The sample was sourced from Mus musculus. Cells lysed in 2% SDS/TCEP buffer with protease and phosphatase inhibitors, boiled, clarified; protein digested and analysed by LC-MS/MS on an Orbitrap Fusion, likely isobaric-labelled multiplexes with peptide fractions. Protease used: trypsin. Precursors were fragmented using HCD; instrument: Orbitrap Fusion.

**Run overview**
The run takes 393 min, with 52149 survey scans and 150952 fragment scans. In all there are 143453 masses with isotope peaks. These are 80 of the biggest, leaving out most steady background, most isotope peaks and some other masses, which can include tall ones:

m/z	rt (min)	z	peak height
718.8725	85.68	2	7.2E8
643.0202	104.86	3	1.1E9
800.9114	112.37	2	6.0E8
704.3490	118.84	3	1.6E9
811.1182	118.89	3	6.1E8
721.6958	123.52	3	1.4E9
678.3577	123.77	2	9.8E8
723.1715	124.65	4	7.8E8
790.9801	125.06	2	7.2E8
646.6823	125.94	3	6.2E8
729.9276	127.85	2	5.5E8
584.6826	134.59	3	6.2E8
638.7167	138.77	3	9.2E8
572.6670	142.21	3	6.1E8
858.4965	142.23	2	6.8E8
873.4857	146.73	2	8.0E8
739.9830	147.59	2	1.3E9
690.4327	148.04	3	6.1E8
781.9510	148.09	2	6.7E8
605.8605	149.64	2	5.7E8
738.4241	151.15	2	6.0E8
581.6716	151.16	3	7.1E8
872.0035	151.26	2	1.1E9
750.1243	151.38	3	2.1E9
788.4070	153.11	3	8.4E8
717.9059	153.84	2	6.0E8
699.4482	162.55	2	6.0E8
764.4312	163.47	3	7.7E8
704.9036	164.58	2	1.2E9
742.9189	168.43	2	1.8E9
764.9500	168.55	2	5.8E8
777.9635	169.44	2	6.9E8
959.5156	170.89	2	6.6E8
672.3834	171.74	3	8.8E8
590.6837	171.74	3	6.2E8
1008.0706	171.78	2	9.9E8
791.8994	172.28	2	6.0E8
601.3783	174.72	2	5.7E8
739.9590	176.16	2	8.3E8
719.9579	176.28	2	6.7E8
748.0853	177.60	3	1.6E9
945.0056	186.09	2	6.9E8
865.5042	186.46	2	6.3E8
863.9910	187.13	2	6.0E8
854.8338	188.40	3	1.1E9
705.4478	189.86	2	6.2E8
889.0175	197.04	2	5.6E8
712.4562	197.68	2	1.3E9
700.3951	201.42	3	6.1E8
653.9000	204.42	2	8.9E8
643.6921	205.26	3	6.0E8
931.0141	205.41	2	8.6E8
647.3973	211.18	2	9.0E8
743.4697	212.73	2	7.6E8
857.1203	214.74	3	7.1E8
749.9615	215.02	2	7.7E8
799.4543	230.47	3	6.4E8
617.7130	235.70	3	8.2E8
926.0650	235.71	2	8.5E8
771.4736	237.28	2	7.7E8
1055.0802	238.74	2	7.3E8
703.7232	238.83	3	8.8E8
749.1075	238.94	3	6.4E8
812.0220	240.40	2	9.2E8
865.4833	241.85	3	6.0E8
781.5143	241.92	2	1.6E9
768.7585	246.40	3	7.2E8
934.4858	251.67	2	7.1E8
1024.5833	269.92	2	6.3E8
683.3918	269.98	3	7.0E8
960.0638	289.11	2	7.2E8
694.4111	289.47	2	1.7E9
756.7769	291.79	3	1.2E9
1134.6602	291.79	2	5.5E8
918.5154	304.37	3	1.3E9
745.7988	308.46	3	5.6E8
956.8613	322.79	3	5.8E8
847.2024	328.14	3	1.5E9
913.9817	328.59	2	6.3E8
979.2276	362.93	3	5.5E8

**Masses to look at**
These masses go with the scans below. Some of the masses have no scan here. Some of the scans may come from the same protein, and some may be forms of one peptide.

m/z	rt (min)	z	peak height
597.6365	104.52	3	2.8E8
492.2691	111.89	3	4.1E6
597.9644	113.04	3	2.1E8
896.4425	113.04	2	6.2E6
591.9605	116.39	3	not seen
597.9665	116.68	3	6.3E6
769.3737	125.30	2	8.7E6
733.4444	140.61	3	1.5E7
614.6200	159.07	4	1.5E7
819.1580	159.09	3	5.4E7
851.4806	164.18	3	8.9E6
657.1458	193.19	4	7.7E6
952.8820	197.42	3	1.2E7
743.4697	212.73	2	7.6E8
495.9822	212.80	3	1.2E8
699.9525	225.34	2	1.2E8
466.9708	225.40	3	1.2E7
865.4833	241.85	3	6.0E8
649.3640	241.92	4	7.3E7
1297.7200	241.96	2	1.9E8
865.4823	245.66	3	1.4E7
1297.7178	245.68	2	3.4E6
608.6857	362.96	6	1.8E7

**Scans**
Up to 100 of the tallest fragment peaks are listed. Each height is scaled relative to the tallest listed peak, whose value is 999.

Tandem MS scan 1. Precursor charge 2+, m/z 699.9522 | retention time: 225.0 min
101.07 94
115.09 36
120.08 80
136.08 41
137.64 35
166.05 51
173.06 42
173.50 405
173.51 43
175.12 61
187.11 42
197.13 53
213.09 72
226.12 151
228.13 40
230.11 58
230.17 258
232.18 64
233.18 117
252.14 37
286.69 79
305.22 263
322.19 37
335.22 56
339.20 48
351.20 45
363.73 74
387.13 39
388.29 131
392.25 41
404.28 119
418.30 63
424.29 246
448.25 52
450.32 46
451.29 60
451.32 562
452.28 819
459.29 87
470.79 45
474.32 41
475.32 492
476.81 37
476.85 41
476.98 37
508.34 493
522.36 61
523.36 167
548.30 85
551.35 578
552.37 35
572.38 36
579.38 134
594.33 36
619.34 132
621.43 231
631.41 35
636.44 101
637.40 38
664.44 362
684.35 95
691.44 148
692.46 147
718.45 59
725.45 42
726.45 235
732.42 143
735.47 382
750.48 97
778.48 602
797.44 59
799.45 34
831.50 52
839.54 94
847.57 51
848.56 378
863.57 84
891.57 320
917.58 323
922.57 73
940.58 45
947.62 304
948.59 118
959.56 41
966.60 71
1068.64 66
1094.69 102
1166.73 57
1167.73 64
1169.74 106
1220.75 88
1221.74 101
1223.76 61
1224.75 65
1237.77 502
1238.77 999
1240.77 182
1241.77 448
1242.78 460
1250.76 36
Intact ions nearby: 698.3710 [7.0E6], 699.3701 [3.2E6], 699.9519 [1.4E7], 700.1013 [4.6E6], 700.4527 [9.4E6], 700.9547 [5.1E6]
Assignments: y1 +K[+304.2071] (451.32) | y2 +G (508.34) | y3 +L (621.43) | y4 +N (735.47) | y5 +L (848.56) | y6 +V (947.62) | y6^2 (474.32) | b1 +[+304.2071]-F (452.28) | b2 +V (551.35) | b3 +L (664.44) | b4 +N (778.48) | b5 +L (891.57) | b6 +G (948.59) | y4-NH3 (718.45) | a1 (424.29) | a2 (523.36) | a3 (636.44) | a4 (750.48) | a5 (863.57) | prec-NH3^2 (691.44) | imm F (120.08) | whole tag (305.22)
Likeliest peptide: [+304.2071]-FVLNLGK[+304.2071] (firm)

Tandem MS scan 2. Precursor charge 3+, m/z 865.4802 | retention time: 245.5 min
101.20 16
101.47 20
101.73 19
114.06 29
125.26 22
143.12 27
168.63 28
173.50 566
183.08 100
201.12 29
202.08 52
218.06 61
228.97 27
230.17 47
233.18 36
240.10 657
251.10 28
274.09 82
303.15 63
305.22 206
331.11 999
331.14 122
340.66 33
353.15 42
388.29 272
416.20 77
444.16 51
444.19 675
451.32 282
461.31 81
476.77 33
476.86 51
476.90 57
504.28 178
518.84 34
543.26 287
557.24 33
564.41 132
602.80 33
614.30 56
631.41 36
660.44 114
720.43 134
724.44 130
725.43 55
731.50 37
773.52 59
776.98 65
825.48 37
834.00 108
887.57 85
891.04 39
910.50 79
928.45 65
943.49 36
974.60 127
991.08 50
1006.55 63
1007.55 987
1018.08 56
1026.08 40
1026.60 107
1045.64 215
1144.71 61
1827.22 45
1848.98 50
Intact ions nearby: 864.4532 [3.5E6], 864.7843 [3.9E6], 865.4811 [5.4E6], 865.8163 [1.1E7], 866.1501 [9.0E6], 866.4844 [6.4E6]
Assignments: y1 +K[+304.2071] (451.32) | y2 +L (564.41) | y3 +C[+57.0215] (724.44) | y5 +GE (910.50) | y6 +P (1007.55) | y6^2 (504.28) | y7^2 +K[+304.2071] (720.43) | y8^2 +L (776.98) | y9^2 +N (834.00) | y12^2 +SNL (991.08) | y13^2 +A (1026.60) | b1 +[+42.0106]-A (114.06) | b2 +C[+57.0215] (274.09) | b3 +G (331.11) | b4 +L (444.19) | b5 +V (543.26) | b6 +A (614.30) | b9 +SNL (928.45) | y9-NH3^2 (825.48) | y13-NH3^2 (1018.08) | a4 (416.20) | int SN (202.08) | int C[+57.0215]G (218.06) | int C[+57.0215]GL (331.14) | int PGEC[+57.0215] (444.16) | int PGEC[+57.0215]L (557.24) | int NLK[+304.2071] (660.44) | int LNLK[+304.2071] (773.52) | whole tag (305.22)
Likeliest peptide: [+42.0106]-AC[+57.0215]GLVASNLNLK[+304.2071]PGEC[+57.0215]LK[+304.2071] (firm)

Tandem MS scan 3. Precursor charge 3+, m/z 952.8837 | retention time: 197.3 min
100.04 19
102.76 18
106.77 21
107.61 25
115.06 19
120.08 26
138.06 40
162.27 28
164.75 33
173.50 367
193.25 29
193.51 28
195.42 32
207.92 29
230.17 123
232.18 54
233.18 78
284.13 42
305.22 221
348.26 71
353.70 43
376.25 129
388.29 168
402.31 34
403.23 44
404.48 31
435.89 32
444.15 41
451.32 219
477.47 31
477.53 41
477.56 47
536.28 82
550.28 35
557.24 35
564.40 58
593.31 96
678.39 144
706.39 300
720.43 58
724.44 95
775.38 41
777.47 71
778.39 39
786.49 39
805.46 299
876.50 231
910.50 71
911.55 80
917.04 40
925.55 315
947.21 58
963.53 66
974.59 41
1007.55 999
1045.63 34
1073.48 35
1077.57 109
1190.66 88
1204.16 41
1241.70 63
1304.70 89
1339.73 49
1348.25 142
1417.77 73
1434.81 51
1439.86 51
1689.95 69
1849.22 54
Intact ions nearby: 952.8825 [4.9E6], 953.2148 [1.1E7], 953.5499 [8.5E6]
Compared with scan 2, the neutral mass is about 262.21 Da heavier. The peaks in common include that scan's y1, y2, y3, y5, y6 and y7^2. Shifted by that mass: that scan's b2 to 536.28, b3 to 593.31, b4 to 706.39, b5 to 805.46, b6 to 876.50.
Assignments: y1 +K[+304.2071] (451.32) | y2 +L (564.40) | y3 +C[+57.0215] (724.44) | y5 +GE (910.50) | y6 +P (1007.55) | y7 +K[+304.2071] (1439.86) | y7^2 (720.43) | b1 +[+304.2071]-A (376.25) | b2 +C[+57.0215] (536.28) | b3 +G (593.31) | b4 +L (706.39) | b5 +V (805.46) | b6 +A (876.50) | b7 +S (963.53) | b8 +N (1077.57) | b9 +L (1190.66) | b10 +N (1304.70) | b11 +L (1417.77) | b12^2 +K[+304.2071] (925.55) | b12-NH3^2 (917.04) | a1 (348.26) | a4 (678.39) | a5 (777.47) | prec-NH3^3 (947.21) | int PGE (284.13) | int PGEC[+57.0215] (444.15) | int PGEC[+57.0215]L (557.24) | whole tag (305.22)
Likeliest peptide: [+304.2071]-AC[+57.0215]GLVASNLNLK[+304.2071]PGEC[+57.0215]LK[+304.2071] (firm)

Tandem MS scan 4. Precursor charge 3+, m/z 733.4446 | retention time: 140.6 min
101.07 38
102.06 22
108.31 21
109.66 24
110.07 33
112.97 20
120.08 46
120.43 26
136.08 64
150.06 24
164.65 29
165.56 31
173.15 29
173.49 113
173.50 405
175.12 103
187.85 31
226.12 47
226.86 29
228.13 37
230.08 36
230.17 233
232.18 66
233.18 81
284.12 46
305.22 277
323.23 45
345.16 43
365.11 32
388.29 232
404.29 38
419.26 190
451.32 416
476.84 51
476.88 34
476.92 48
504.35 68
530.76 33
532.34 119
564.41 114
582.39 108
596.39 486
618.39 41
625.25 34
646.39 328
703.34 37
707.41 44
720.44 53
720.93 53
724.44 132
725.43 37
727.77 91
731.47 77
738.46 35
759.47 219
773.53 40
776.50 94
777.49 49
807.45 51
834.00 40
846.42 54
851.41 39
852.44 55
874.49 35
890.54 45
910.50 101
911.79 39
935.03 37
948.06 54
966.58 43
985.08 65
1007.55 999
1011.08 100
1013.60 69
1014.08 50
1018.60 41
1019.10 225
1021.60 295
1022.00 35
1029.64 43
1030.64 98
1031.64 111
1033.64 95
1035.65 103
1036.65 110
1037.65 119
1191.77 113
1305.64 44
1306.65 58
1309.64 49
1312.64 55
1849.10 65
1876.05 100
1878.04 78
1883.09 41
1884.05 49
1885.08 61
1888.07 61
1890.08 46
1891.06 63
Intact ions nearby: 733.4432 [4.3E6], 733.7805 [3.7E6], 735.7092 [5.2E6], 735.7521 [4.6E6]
Relative to scan 3, the neutral mass is about 658.32 Da lighter. Shared peaks include that scan's y1, y2, y3, y5, y6 and y7^2. Shifted by that mass, divided by the ion's charge: that scan's b8 to 419.26 (b1 here), b9 to 532.34 (b2 here), b10 to 646.39 (b3 here), b11 to 759.47 (b4 here), b12^2 to 596.39 (b5^2 here).
Assignments: y1 +K[+304.2071] (451.32) | y2 +L (564.41) | y3 +C[+57.0215] (724.44) | y5 +GE (910.50) | y6 +P (1007.55) | y7^2 +K[+304.2071] (720.44) | y9^2 +NL (834.00) | y10^2 +L (890.54) | b1 +[+304.2071]-N (419.26) | b2 +L (532.34) | b3 +N (646.39) | b4 +L (759.47) | b5 +K[+304.2071] (1191.77) | b5^2 (596.39) | y3-NH3 (707.41) | a2 (504.35) | a3 (618.39) | a4 (731.47) | prec-NH3^3 (727.77) | int PGE (284.12) | int LNLK[+304.2071] (773.53) | imm E (102.06) | whole tag (305.22) | y7^2 isotope (720.93)
Likeliest peptide: [+304.2071]-NLNLK[+304.2071]PGEC[+57.0215]LK[+304.2071] (firm)

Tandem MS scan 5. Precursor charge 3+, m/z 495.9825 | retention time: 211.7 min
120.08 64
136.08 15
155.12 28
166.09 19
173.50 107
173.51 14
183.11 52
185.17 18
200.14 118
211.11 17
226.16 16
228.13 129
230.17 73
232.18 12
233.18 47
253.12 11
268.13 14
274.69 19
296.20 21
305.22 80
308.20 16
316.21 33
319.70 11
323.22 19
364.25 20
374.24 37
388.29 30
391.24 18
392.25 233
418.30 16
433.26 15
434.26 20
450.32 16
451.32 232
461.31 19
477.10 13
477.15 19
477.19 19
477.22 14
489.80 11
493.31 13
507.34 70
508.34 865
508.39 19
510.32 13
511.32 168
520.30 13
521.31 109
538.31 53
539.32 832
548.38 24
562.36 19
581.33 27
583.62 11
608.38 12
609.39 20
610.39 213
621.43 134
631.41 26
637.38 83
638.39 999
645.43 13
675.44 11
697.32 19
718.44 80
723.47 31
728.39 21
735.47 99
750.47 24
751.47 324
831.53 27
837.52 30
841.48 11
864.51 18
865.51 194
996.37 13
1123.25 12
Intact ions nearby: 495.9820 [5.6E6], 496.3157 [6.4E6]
Against scan 1, the neutral mass is about 87.04 Da heavier. Recurring here: scan 1's y1, y2, y3 and y4. Shifted by that mass: that scan's b1 to 539.32 (b2 here), b2 to 638.39 (b3 here), b3 to 751.47 (b4 here), b4 to 865.51 (b5 here).
Assignments: y1 +K[+304.2071] (451.32) | y1^2 (226.16) | y2 +G (508.34) | y3 +L (621.43) | y4 +N (735.47) | b1 +[+304.2071]-S (392.25) | b2 +F (539.32) | b3 +V (638.39) | b4 +L (751.47) | b5 +N (865.51) | y4-NH3 (718.44) | y5-NH3 (831.53) | b2-H2O (521.31) | a1 (364.25) | a2 (511.32) | a3 (610.39) | a4 (723.47) | a5 (837.52) | int LN-CO (200.14) | int LN (228.13) | imm F (120.08) | whole tag (305.22)
Likeliest peptide: [+304.2071]-SFVLNLGK[+304.2071] (firm)

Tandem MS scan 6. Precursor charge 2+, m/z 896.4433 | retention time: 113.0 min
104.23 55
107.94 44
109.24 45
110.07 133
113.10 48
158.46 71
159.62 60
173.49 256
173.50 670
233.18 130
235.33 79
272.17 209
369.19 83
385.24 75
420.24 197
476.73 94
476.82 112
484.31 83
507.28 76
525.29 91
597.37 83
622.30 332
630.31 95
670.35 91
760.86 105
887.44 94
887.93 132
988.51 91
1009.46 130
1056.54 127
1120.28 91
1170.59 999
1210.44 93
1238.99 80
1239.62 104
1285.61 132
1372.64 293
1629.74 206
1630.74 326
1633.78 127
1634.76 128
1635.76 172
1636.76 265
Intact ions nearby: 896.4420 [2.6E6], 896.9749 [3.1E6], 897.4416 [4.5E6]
Assignments: y2 +PR (272.17) | y5 +HFN (670.35) | y8 +LC[+57.0215]L (1056.54) | y9 +N (1170.59) | y10 +N[+0.9840] (1285.61) | y11 +S (1372.64) | b1 +[+304.2071]-D (420.24) | b2 +S (507.28) | b3 +N[+0.9840] (622.30) | b6 +NLC[+57.0215] (1009.46) | b8^2 +LH (630.31) | b10^2 +FN (760.86) | y3-NH3 (369.19) | prec-H2O^2 (887.44) | prec-NH3^2 (887.93) | imm H (110.07)
Likeliest peptide: [+304.2071]-DSN[+0.9840]NLC[+57.0215]LHFNPR (firm)

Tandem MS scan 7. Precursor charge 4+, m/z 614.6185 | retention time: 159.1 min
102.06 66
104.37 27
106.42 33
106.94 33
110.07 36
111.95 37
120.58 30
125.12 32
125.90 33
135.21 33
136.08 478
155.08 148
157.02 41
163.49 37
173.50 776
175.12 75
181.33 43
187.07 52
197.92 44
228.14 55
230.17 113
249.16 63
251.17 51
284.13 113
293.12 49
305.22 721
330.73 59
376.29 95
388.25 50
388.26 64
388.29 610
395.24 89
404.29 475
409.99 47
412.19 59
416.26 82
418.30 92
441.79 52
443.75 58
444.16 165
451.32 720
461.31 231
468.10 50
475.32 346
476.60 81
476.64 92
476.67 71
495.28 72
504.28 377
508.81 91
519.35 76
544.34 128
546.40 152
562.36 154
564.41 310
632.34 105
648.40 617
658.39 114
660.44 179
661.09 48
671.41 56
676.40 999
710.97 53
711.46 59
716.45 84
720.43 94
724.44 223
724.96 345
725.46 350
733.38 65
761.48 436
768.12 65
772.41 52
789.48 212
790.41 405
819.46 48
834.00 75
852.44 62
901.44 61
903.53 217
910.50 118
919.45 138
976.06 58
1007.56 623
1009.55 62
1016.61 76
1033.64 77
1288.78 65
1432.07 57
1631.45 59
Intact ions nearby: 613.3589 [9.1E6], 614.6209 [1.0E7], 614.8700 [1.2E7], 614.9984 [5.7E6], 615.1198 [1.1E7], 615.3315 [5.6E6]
Relative to scan 4, the neutral mass is about 257.13 Da heavier. The peaks in common include scan 4's y1, y2, y3, y5, y6, y7^2 and y9^2. Moved by the same mass, divided by the ion's charge: scan 4's b1 to 676.40 (b4 here), b2 to 789.48 (b5 here), b3 to 903.53 (b6 here), b4 to 1016.61 (b7 here), b5^2 to 724.96 (b8^2 here).
Assignments: y1 +K[+304.2071] (451.32) | y2 +L (564.41) | y3 +C[+57.0215] (724.44) | y5 +GE (910.50) | y6 +P (1007.56) | y6^2 (504.28) | y7^2 +K[+304.2071] (720.43) | y9^2 +NL (834.00) | b1 +[+304.2071]-V (404.29) | b2 +A (475.32) | b3 +S (562.36) | b4 +N (676.40) | b5 +L (789.48) | b6 +N (903.53) | b7 +L (1016.61) | b8^2 +K[+304.2071] (724.96) | y2-H2O (546.40) | y6-H2O^2 (495.28) | b3-H2O (544.34) | b4-H2O (658.39) | b8-NH3^2 (716.45) | a1 (376.29) | int PG (155.08) | int GE (187.07) | int NL (228.14) | int PGE (284.13) | int PGEC[+57.0215] (444.16) | int NLK[+304.2071] (660.44) | imm E (102.06) | whole tag (305.22) | b8^2 isotope (725.46)
Likeliest peptide: [+304.2071]-VASNLNLK[+304.2071]PGEC[+57.0215]LK[+304.2071] (firm)

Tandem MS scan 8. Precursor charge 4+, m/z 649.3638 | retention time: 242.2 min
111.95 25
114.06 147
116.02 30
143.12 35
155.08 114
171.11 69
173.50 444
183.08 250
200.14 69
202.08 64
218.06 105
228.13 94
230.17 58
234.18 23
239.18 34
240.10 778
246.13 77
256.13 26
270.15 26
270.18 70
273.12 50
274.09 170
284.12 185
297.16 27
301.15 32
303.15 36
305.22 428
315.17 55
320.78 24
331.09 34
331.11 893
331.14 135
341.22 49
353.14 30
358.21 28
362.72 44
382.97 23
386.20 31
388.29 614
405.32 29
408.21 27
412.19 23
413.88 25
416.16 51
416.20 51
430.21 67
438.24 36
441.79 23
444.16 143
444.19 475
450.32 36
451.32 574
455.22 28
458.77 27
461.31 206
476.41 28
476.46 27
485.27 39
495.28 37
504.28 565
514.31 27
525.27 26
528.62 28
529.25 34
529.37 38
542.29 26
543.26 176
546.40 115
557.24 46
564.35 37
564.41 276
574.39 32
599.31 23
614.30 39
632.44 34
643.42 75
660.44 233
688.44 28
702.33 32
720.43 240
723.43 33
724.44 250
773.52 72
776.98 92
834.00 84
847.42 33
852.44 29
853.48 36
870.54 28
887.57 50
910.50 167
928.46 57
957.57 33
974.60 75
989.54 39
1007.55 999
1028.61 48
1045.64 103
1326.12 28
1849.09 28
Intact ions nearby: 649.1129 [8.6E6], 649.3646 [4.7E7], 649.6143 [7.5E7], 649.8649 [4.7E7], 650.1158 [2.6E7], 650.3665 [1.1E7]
The same neutral mass as scan 2, at another charge, but 3 min earlier. Recurring here: that scan's y2, y3, y5, y6, y6^2, y7^2, y8^2 and y9^2.
Assignments: y1 +K[+304.2071] (451.32) | y2 +L (564.41) | y3 +C[+57.0215] (724.44) | y3^2 (362.72) | y4 +E (853.48) | y5 +G (910.50) | y6 +P (1007.55) | y6^2 (504.28) | y7^2 +K[+304.2071] (720.43) | y8^2 +L (776.98) | y9^2 +N (834.00) | b1 +[+42.0106]-A (114.06) | b2 +C[+57.0215] (274.09) | b3 +G (331.11) | b4 +L (444.19) | b5 +V (543.26) | b6 +A (614.30) | b9 +SNL (928.46) | y2-H2O (546.40) | y6-H2O (989.54) | y6-H2O^2 (495.28) | a4 (416.20) | int GL-CO (143.12) | int PG (155.08) | int GL (171.11) | int NL-CO (200.14) | int SN (202.08) | int C[+57.0215]G (218.06) | int NL (228.13) | int GLV (270.18) | int ASN (273.12) | int PGE (284.12) | int SNL-H2O (297.16) | int SNL (315.17) | int C[+57.0215]GL (331.14) | int LNL (341.22) | int ASNL (386.20) | int C[+57.0215]GLV (430.21) | int PGEC[+57.0215] (444.16) | int PGEC[+57.0215]L (557.24) | int NLK[+304.2071] (660.44) | int LNLK[+304.2071] (773.52) | whole tag (305.22)
Likeliest peptide: [+42.0106]-AC[+57.0215]GLVASNLNLK[+304.2071]PGEC[+57.0215]LK[+304.2071] (firm)

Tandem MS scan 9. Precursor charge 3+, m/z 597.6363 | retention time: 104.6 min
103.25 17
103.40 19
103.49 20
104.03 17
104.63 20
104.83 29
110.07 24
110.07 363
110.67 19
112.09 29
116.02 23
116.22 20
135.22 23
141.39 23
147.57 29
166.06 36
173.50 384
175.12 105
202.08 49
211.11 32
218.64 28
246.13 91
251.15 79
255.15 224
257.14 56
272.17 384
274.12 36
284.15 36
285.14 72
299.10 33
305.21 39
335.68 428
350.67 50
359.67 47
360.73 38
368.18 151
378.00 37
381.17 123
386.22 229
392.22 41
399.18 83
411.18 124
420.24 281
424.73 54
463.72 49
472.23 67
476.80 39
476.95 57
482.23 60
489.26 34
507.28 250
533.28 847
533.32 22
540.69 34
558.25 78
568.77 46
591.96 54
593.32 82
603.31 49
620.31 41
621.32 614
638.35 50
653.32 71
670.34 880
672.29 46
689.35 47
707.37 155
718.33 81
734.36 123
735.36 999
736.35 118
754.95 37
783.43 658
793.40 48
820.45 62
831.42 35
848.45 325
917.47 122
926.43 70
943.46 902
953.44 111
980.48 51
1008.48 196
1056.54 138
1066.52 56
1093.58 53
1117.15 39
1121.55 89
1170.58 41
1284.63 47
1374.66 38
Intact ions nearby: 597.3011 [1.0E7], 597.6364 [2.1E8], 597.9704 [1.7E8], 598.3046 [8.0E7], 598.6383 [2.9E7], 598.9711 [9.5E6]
Against scan 6, this peptide measures about 0.98 Da lighter. Shared peaks include scan 6's b1, b2, y2, y5, y8 and y9. Shifted by that mass: that scan's b3 to 621.32, b6 to 1008.48, y10 to 1284.63.
Assignments: y1 +R (175.12) | y2 +P (272.17) | y3 +N (386.22) | y4 +F (533.28) | y5 +H (670.34) | y5^2 (335.68) | y6 +L (783.43) | y6^2 (392.22) | y7 +C[+57.0215] (943.46) | y7^2 (472.23) | y8 +L (1056.54) | y9 +N (1170.58) | y10 +N (1284.63) | b1 +[+304.2071]-D (420.24) | b2 +S (507.28) | b3 +N (621.32) | b4 +N (735.36) | b5 +L (848.45) | b6 +C[+57.0215] (1008.48) | b7 +L (1121.55) | y2-NH3 (255.15) | y5-NH3 (653.32) | y7-NH3 (926.43) | y7-NH3^2 (463.72) | b2-H2O (489.26) | b3-H2O (603.31) | b4-NH3 (718.33) | b5-NH3 (831.42) | a3 (593.32) | a4 (707.37) | a5 (820.45) | a6 (980.48) | prec-NH3^3 (591.96) | int SN (202.08) | int LC[+57.0215]-CO (246.13) | int LH (251.15) | int HF-CO (257.14) | int LC[+57.0215] (274.12) | int HF (285.14) | int HFN (399.18) | int C[+57.0215]LH (411.18) | int C[+57.0215]LHF (558.25) | imm H (110.07) | imm R-NH3 (112.09) | whole tag (305.21)
Likeliest peptide: [+304.2071]-DSNNLC[+57.0215]LHFNPR (firm)

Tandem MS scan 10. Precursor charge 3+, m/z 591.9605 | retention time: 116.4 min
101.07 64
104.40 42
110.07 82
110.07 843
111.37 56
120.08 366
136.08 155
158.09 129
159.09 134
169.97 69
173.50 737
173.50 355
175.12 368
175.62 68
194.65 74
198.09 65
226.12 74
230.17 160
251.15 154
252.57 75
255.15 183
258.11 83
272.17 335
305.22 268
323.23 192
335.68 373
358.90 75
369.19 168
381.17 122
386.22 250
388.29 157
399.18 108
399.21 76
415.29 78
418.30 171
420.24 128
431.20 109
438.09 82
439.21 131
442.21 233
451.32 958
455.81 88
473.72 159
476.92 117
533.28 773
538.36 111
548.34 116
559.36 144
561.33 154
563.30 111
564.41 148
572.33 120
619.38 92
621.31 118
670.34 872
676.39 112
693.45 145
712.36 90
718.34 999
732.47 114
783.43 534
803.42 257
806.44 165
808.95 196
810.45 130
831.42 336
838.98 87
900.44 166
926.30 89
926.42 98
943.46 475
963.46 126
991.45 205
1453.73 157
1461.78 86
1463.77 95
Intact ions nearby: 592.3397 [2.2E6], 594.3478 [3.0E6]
Compared with scan 9, the neutral mass is about 17.03 Da lighter. Shared peaks include that scan's y1, y2, y3, y4, y5, y5^2, y6 and y7. Shifted by that mass: that scan's b4 to 718.34, b5 to 831.42, b6 to 991.45.
Assignments: y1 +R (175.12) | y2 +P (272.17) | y3 +N (386.22) | y4 +F (533.28) | y5 +H (670.34) | y5^2 (335.68) | y6 +L (783.43) | y7 +C[+57.0215] (943.46) | b1 +[+304.2071]-D (420.24) | b3 +SN (621.31) | b4 +N[-17.0265] (718.34) | b5 +L (831.42) | b6 +C[+57.0215] (991.45) | y1-NH3 (158.09) | y2-NH3 (255.15) | y3-NH3 (369.19) | a5 (803.42) | a6 (963.46) | int LH (251.15) | int HFN (399.18) | imm H (110.07) | imm F (120.08) | whole tag (305.22)
Likeliest peptide: [+304.2071]-DSNN[-17.0265]LC[+57.0215]LHFNPR (fair); else [+304.2071]-DSN[-17.0265]NLC[+57.0215]LHFNPR (speculative)

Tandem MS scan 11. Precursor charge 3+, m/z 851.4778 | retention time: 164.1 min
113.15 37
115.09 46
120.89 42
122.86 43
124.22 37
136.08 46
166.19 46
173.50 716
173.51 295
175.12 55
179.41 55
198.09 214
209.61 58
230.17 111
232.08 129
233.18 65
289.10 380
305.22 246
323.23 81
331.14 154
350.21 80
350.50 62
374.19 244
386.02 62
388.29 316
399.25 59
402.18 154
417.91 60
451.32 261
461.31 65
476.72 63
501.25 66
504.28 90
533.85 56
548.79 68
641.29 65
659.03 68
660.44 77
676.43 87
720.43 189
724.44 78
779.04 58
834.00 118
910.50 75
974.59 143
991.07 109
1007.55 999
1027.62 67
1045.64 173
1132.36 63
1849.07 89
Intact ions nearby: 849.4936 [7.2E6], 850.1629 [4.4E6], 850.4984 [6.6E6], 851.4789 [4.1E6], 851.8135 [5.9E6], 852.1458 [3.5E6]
Relative to scan 3, this peptide measures about 304.22 Da lighter. Shared peaks include scan 3's y1, y3, y5, y6 and y7^2. Moved by the same mass: that scan's b4 to 402.18, b5 to 501.25.
Assignments: y1 +K[+304.2071] (451.32) | y3 +C[+57.0215]L (724.44) | y5 +GE (910.50) | y6 +P (1007.55) | y6^2 (504.28) | y7^2 +K[+304.2071] (720.43) | y9^2 +NL (834.00) | y12^2 +SNL (991.07) | b2 +AC[+57.0215] (232.08) | b3 +G (289.10) | b4 +L (402.18) | b5 +V (501.25) | a4 (374.19) | int C[+57.0215]GL (331.14) | int NLK[+304.2071] (660.44) | whole tag (305.22)
Likeliest peptide: AC[+57.0215]GLVASNLNLK[+304.2071]PGEC[+57.0215]LK[+304.2071] (firm)

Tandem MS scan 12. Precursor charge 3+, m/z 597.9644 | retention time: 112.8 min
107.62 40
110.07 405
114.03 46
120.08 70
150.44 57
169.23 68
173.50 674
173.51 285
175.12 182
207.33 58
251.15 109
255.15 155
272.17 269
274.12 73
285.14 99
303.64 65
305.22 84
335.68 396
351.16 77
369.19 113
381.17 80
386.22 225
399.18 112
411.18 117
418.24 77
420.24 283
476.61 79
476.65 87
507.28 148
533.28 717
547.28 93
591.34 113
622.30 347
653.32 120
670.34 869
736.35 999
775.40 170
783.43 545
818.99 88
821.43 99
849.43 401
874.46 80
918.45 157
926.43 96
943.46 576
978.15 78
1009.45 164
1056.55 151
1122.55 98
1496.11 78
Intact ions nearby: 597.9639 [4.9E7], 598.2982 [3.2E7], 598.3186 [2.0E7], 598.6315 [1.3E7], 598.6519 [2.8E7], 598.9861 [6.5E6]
The same neutral mass as scan 6, at another charge and at about the same time. Recurring here: scan 6's b1, b2, b3, b6, y2, y5 and y8.
Assignments: y1 +R (175.12) | y2 +P (272.17) | y3 +N (386.22) | y4 +F (533.28) | y5 +H (670.34) | y5^2 (335.68) | y6 +L (783.43) | y7 +C[+57.0215] (943.46) | y8 +L (1056.55) | b1 +[+304.2071]-D (420.24) | b2 +S (507.28) | b3 +N[+0.9840] (622.30) | b4 +N (736.35) | b5 +L (849.43) | b6 +C[+57.0215] (1009.45) | b7 +L (1122.55) | y2-NH3 (255.15) | y3-NH3 (369.19) | y5-NH3 (653.32) | y7-NH3 (926.43) | int LH (251.15) | int LC[+57.0215] (274.12) | int HF (285.14) | int HFN (399.18) | int C[+57.0215]LH (411.18) | imm H (110.07) | imm F (120.08) | whole tag (305.22)
Likeliest peptide: [+304.2071]-DSN[+0.9840]NLC[+57.0215]LHFNPR (good)

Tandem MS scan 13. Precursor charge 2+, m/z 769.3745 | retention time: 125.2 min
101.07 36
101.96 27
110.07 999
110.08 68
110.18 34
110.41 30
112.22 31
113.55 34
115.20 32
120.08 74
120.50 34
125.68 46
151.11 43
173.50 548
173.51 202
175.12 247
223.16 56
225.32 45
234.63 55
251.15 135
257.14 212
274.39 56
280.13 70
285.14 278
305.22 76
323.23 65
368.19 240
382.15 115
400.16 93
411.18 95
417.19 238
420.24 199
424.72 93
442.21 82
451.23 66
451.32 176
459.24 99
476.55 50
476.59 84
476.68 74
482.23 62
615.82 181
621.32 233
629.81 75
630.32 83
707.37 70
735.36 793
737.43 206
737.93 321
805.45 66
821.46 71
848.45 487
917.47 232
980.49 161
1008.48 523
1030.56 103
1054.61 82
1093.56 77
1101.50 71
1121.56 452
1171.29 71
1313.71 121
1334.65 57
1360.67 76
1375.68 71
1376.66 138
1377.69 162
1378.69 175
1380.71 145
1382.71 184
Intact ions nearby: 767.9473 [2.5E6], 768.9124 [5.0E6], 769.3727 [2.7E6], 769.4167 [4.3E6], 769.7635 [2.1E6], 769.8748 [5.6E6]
Against scan 9, this peptide measures about 253.15 Da lighter. Shared peaks include scan 9's b1, b3, b4, b5, b6 and b7. Moved by the same mass: that scan's y4 to 280.13 (y2 here), y5 to 417.19 (y3 here).
Assignments: y2 +FN (280.13) | y3 +H (417.19) | b1 +[+304.2071]-D (420.24) | b3 +SN (621.32) | b4 +N (735.36) | b5 +L (848.45) | b6 +C[+57.0215] (1008.48) | b7 +L (1121.56) | b8^2 +H (629.81) | y3-NH3 (400.16) | a4 (707.37) | a6 (980.49) | a7 (1093.56) | int C[+57.0215]LH (411.18) | imm H (110.07) | imm F (120.08) | whole tag (305.22) | b8^2 isotope (630.32)
Likeliest peptide: [+304.2071]-DSNNLC[+57.0215]LHFN (firm)

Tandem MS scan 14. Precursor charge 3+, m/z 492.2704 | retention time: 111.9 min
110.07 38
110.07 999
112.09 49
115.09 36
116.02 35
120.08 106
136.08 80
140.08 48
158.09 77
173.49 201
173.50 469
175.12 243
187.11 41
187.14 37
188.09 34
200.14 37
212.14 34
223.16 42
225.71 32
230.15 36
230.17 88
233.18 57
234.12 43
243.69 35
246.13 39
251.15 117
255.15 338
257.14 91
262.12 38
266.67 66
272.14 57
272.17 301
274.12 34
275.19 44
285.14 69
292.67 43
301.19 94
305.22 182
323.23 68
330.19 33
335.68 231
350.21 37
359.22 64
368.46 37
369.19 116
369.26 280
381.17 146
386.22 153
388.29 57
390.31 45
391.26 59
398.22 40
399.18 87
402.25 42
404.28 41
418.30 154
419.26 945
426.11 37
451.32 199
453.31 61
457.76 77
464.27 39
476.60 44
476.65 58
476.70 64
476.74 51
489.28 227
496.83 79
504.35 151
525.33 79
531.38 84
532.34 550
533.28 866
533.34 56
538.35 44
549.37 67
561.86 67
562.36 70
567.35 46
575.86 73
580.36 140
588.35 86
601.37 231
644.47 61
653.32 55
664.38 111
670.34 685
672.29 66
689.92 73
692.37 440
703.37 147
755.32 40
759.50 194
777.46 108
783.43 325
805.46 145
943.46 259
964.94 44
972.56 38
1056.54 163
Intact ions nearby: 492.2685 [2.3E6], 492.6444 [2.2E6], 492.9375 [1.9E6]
Relative to scan 9, the neutral mass is about 316.10 Da lighter. Recurring here: that scan's y2, y3, y4, y5, y5^2, y6, y7 and y8. Shifted by that mass: scan 9's b4 to 419.26 (b1 here), b5 to 532.34 (b2 here), b6 to 692.37 (b3 here), b7 to 805.46 (b4 here).
Assignments: y1 +R (175.12) | y2 +P (272.17) | y3 +N (386.22) | y4 +F (533.28) | y5 +H (670.34) | y5^2 (335.68) | y6 +L (783.43) | y7 +C[+57.0215] (943.46) | y8 +L (1056.54) | b1 +[+304.2071]-N (419.26) | b2 +L (532.34) | b3 +C[+57.0215] (692.37) | b4 +L (805.46) | y1-NH3 (158.09) | y2-NH3 (255.15) | y3-NH3 (369.19) | y5-NH3 (653.32) | a1 (391.26) | a2 (504.35) | a3 (664.38) | a4 (777.46) | int LH-CO (223.16) | int FN-CO (234.12) | int LC[+57.0215]-CO (246.13) | int LH (251.15) | int HF-CO (257.14) | int FN (262.12) | int LC[+57.0215] (274.12) | int HF (285.14) | int LHF (398.22) | int HFN (399.18) | imm H (110.07) | imm R-NH3 (112.09) | imm F (120.08) | whole tag (305.22)
Likeliest peptide: [+304.2071]-NLC[+57.0215]LHFNPR (firm)

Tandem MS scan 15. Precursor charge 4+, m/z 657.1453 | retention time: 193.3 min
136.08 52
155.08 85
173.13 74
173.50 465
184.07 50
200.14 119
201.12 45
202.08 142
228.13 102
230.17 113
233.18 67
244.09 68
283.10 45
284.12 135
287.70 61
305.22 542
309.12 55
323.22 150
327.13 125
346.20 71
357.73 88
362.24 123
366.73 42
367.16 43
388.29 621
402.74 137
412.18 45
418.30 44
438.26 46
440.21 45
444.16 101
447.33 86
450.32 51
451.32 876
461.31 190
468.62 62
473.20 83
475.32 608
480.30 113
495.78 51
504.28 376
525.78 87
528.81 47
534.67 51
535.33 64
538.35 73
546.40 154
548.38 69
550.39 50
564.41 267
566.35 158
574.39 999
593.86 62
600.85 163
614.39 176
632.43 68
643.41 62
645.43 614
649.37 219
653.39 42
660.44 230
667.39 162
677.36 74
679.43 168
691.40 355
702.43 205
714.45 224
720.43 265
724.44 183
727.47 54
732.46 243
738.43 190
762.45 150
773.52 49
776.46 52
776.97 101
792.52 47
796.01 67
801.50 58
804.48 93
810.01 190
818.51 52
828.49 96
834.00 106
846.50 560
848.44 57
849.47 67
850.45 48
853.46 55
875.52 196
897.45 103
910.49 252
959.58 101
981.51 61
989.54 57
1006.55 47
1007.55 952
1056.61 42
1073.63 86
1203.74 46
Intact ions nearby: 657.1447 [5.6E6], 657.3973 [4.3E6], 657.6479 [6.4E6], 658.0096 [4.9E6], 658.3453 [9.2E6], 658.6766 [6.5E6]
Relative to scan 11, this peptide measures about 73.14 Da heavier. Recurring here: that scan's y1, y3, y6, y6^2, y7^2 and y9^2. Moved by the same mass: scan 11's b3 to 362.24 (b1 here), b4 to 475.32 (b2 here), b5 to 574.39 (b3 here).
Assignments: y1 +K[+304.2071] (451.32) | y2 +L (564.41) | y3 +C[+57.0215] (724.44) | y6 +PGE (1007.55) | y6^2 (504.28) | y7^2 +K[+304.2071] (720.43) | y8^2 +L (776.97) | y9^2 +N (834.00) | b1 +[+304.2071]-G (362.24) | b2 +L (475.32) | b3 +V (574.39) | b4 +A (645.43) | b5 +S (732.46) | b6 +N (846.50) | b7 +L (959.58) | b8 +N (1073.63) | b10^2 +LK[+304.2071] (810.01) | y6-H2O (989.54) | b5-H2O (714.45) | b6-H2O (828.49) | b8-NH3 (1056.61) | b10-NH3^2 (801.50) | a2 (447.33) | a3 (546.40) | a6 (818.51) | int PG (155.08) | int SN-H2O (184.07) | int NL-CO (200.14) | int SN (202.08) | int NL (228.13) | int PGE (284.12) | int PGEC[+57.0215] (444.16) | int NLK[+304.2071] (660.44) | int LNLK[+304.2071] (773.52) | whole tag (305.22)
Likeliest peptide: [+304.2071]-GLVASNLNLK[+304.2071]PGEC[+57.0215]LK[+304.2071] (firm)

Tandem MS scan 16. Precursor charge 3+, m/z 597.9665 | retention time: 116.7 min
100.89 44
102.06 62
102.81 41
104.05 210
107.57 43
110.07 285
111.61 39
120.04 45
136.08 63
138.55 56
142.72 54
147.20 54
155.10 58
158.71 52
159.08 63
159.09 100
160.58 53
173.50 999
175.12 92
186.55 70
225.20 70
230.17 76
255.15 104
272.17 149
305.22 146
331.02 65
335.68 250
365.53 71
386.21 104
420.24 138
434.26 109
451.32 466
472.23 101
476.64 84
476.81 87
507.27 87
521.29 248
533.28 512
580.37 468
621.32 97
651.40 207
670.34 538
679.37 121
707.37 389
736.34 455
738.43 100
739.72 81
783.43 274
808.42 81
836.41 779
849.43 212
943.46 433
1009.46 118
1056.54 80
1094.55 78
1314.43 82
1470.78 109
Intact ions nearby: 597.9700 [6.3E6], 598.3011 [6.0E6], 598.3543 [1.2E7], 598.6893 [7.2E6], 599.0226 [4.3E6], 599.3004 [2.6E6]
The same neutral mass as scan 6, at another charge, but 4 min later. A modification may sit on another residue here, which would move the fragments between the two sites. Shared peaks include that scan's b1, b2, b6, y2, y5 and y8.
Assignments: y1 +R (175.12) | y2 +P (272.17) | y3 +N (386.21) | y4 +F (533.28) | y5 +H (670.34) | y5^2 (335.68) | y6 +L (783.43) | y7 +C[+57.0215] (943.46) | y7^2 (472.23) | y8 +L (1056.54) | b1 +[+304.2071]-D (420.24) | b2 +S (507.27) | b3 +N (621.32) | b4 +N[+0.9840] (736.34) | b5 +L (849.43) | b6 +C[+57.0215] (1009.46) | y2-NH3 (255.15) | imm H (110.07) | whole tag (305.22)
Likeliest peptide: [+304.2071]-DSNN[+0.9840]LC[+57.0215]LHFNPR (good)

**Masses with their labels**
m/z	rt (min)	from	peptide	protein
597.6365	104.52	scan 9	[+304.2071]-DSNNLC[+57.0215]LHFNPR	Lgals1
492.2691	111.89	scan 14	[+304.2071]-NLC[+57.0215]LHFNPR	Lgals1
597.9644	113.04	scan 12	[+304.2071]-DSN[+0.9840]NLC[+57.0215]LHFNPR	Lgals1
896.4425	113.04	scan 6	[+304.2071]-DSN[+0.9840]NLC[+57.0215]LHFNPR	Lgals1
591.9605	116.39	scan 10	[+304.2071]-DSNN[-17.0265]LC[+57.0215]LHFNPR (uncertain)	Lgals1, if the peptide is right
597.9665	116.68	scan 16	[+304.2071]-DSNN[+0.9840]LC[+57.0215]LHFNPR	Lgals1
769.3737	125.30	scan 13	[+304.2071]-DSNNLC[+57.0215]LHFN	Lgals1
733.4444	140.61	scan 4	[+304.2071]-NLNLK[+304.2071]PGEC[+57.0215]LK[+304.2071]	Lgals1
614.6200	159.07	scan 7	[+304.2071]-VASNLNLK[+304.2071]PGEC[+57.0215]LK[+304.2071]	Lgals1
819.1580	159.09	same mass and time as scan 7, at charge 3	[+304.2071]-VASNLNLK[+304.2071]PGEC[+57.0215]LK[+304.2071]	Lgals1
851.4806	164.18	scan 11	AC[+57.0215]GLVASNLNLK[+304.2071]PGEC[+57.0215]LK[+304.2071]	Lgals1
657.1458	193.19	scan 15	[+304.2071]-GLVASNLNLK[+304.2071]PGEC[+57.0215]LK[+304.2071]	Lgals1
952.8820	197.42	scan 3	[+304.2071]-AC[+57.0215]GLVASNLNLK[+304.2071]PGEC[+57.0215]LK[+304.2071]	Lgals1
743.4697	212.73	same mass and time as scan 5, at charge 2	[+304.2071]-SFVLNLGK[+304.2071]	Lgals1
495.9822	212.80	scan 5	[+304.2071]-SFVLNLGK[+304.2071]	Lgals1
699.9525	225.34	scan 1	[+304.2071]-FVLNLGK[+304.2071]	Lgals1
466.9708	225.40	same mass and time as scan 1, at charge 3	[+304.2071]-FVLNLGK[+304.2071]	Lgals1
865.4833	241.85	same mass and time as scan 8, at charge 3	[+42.0106]-AC[+57.0215]GLVASNLNLK[+304.2071]PGEC[+57.0215]LK[+304.2071]	Lgals1
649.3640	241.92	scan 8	[+42.0106]-AC[+57.0215]GLVASNLNLK[+304.2071]PGEC[+57.0215]LK[+304.2071]	Lgals1
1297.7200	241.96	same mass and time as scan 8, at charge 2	[+42.0106]-AC[+57.0215]GLVASNLNLK[+304.2071]PGEC[+57.0215]LK[+304.2071]	Lgals1
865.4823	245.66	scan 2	[+42.0106]-AC[+57.0215]GLVASNLNLK[+304.2071]PGEC[+57.0215]LK[+304.2071]	Lgals1
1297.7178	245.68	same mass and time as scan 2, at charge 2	[+42.0106]-AC[+57.0215]GLVASNLNLK[+304.2071]PGEC[+57.0215]LK[+304.2071]	Lgals1
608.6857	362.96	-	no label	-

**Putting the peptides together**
- Scans 1, 2, 3, 4, 5, 6, 7, 8, 9, 11, 12, 13, 14, 15 and 16: 9 peptides of Galectin-1 (Lgals1, P16045). These scans cover residues 2-19 and 30-49 of its 135 residues. Scan 10 may belong here too.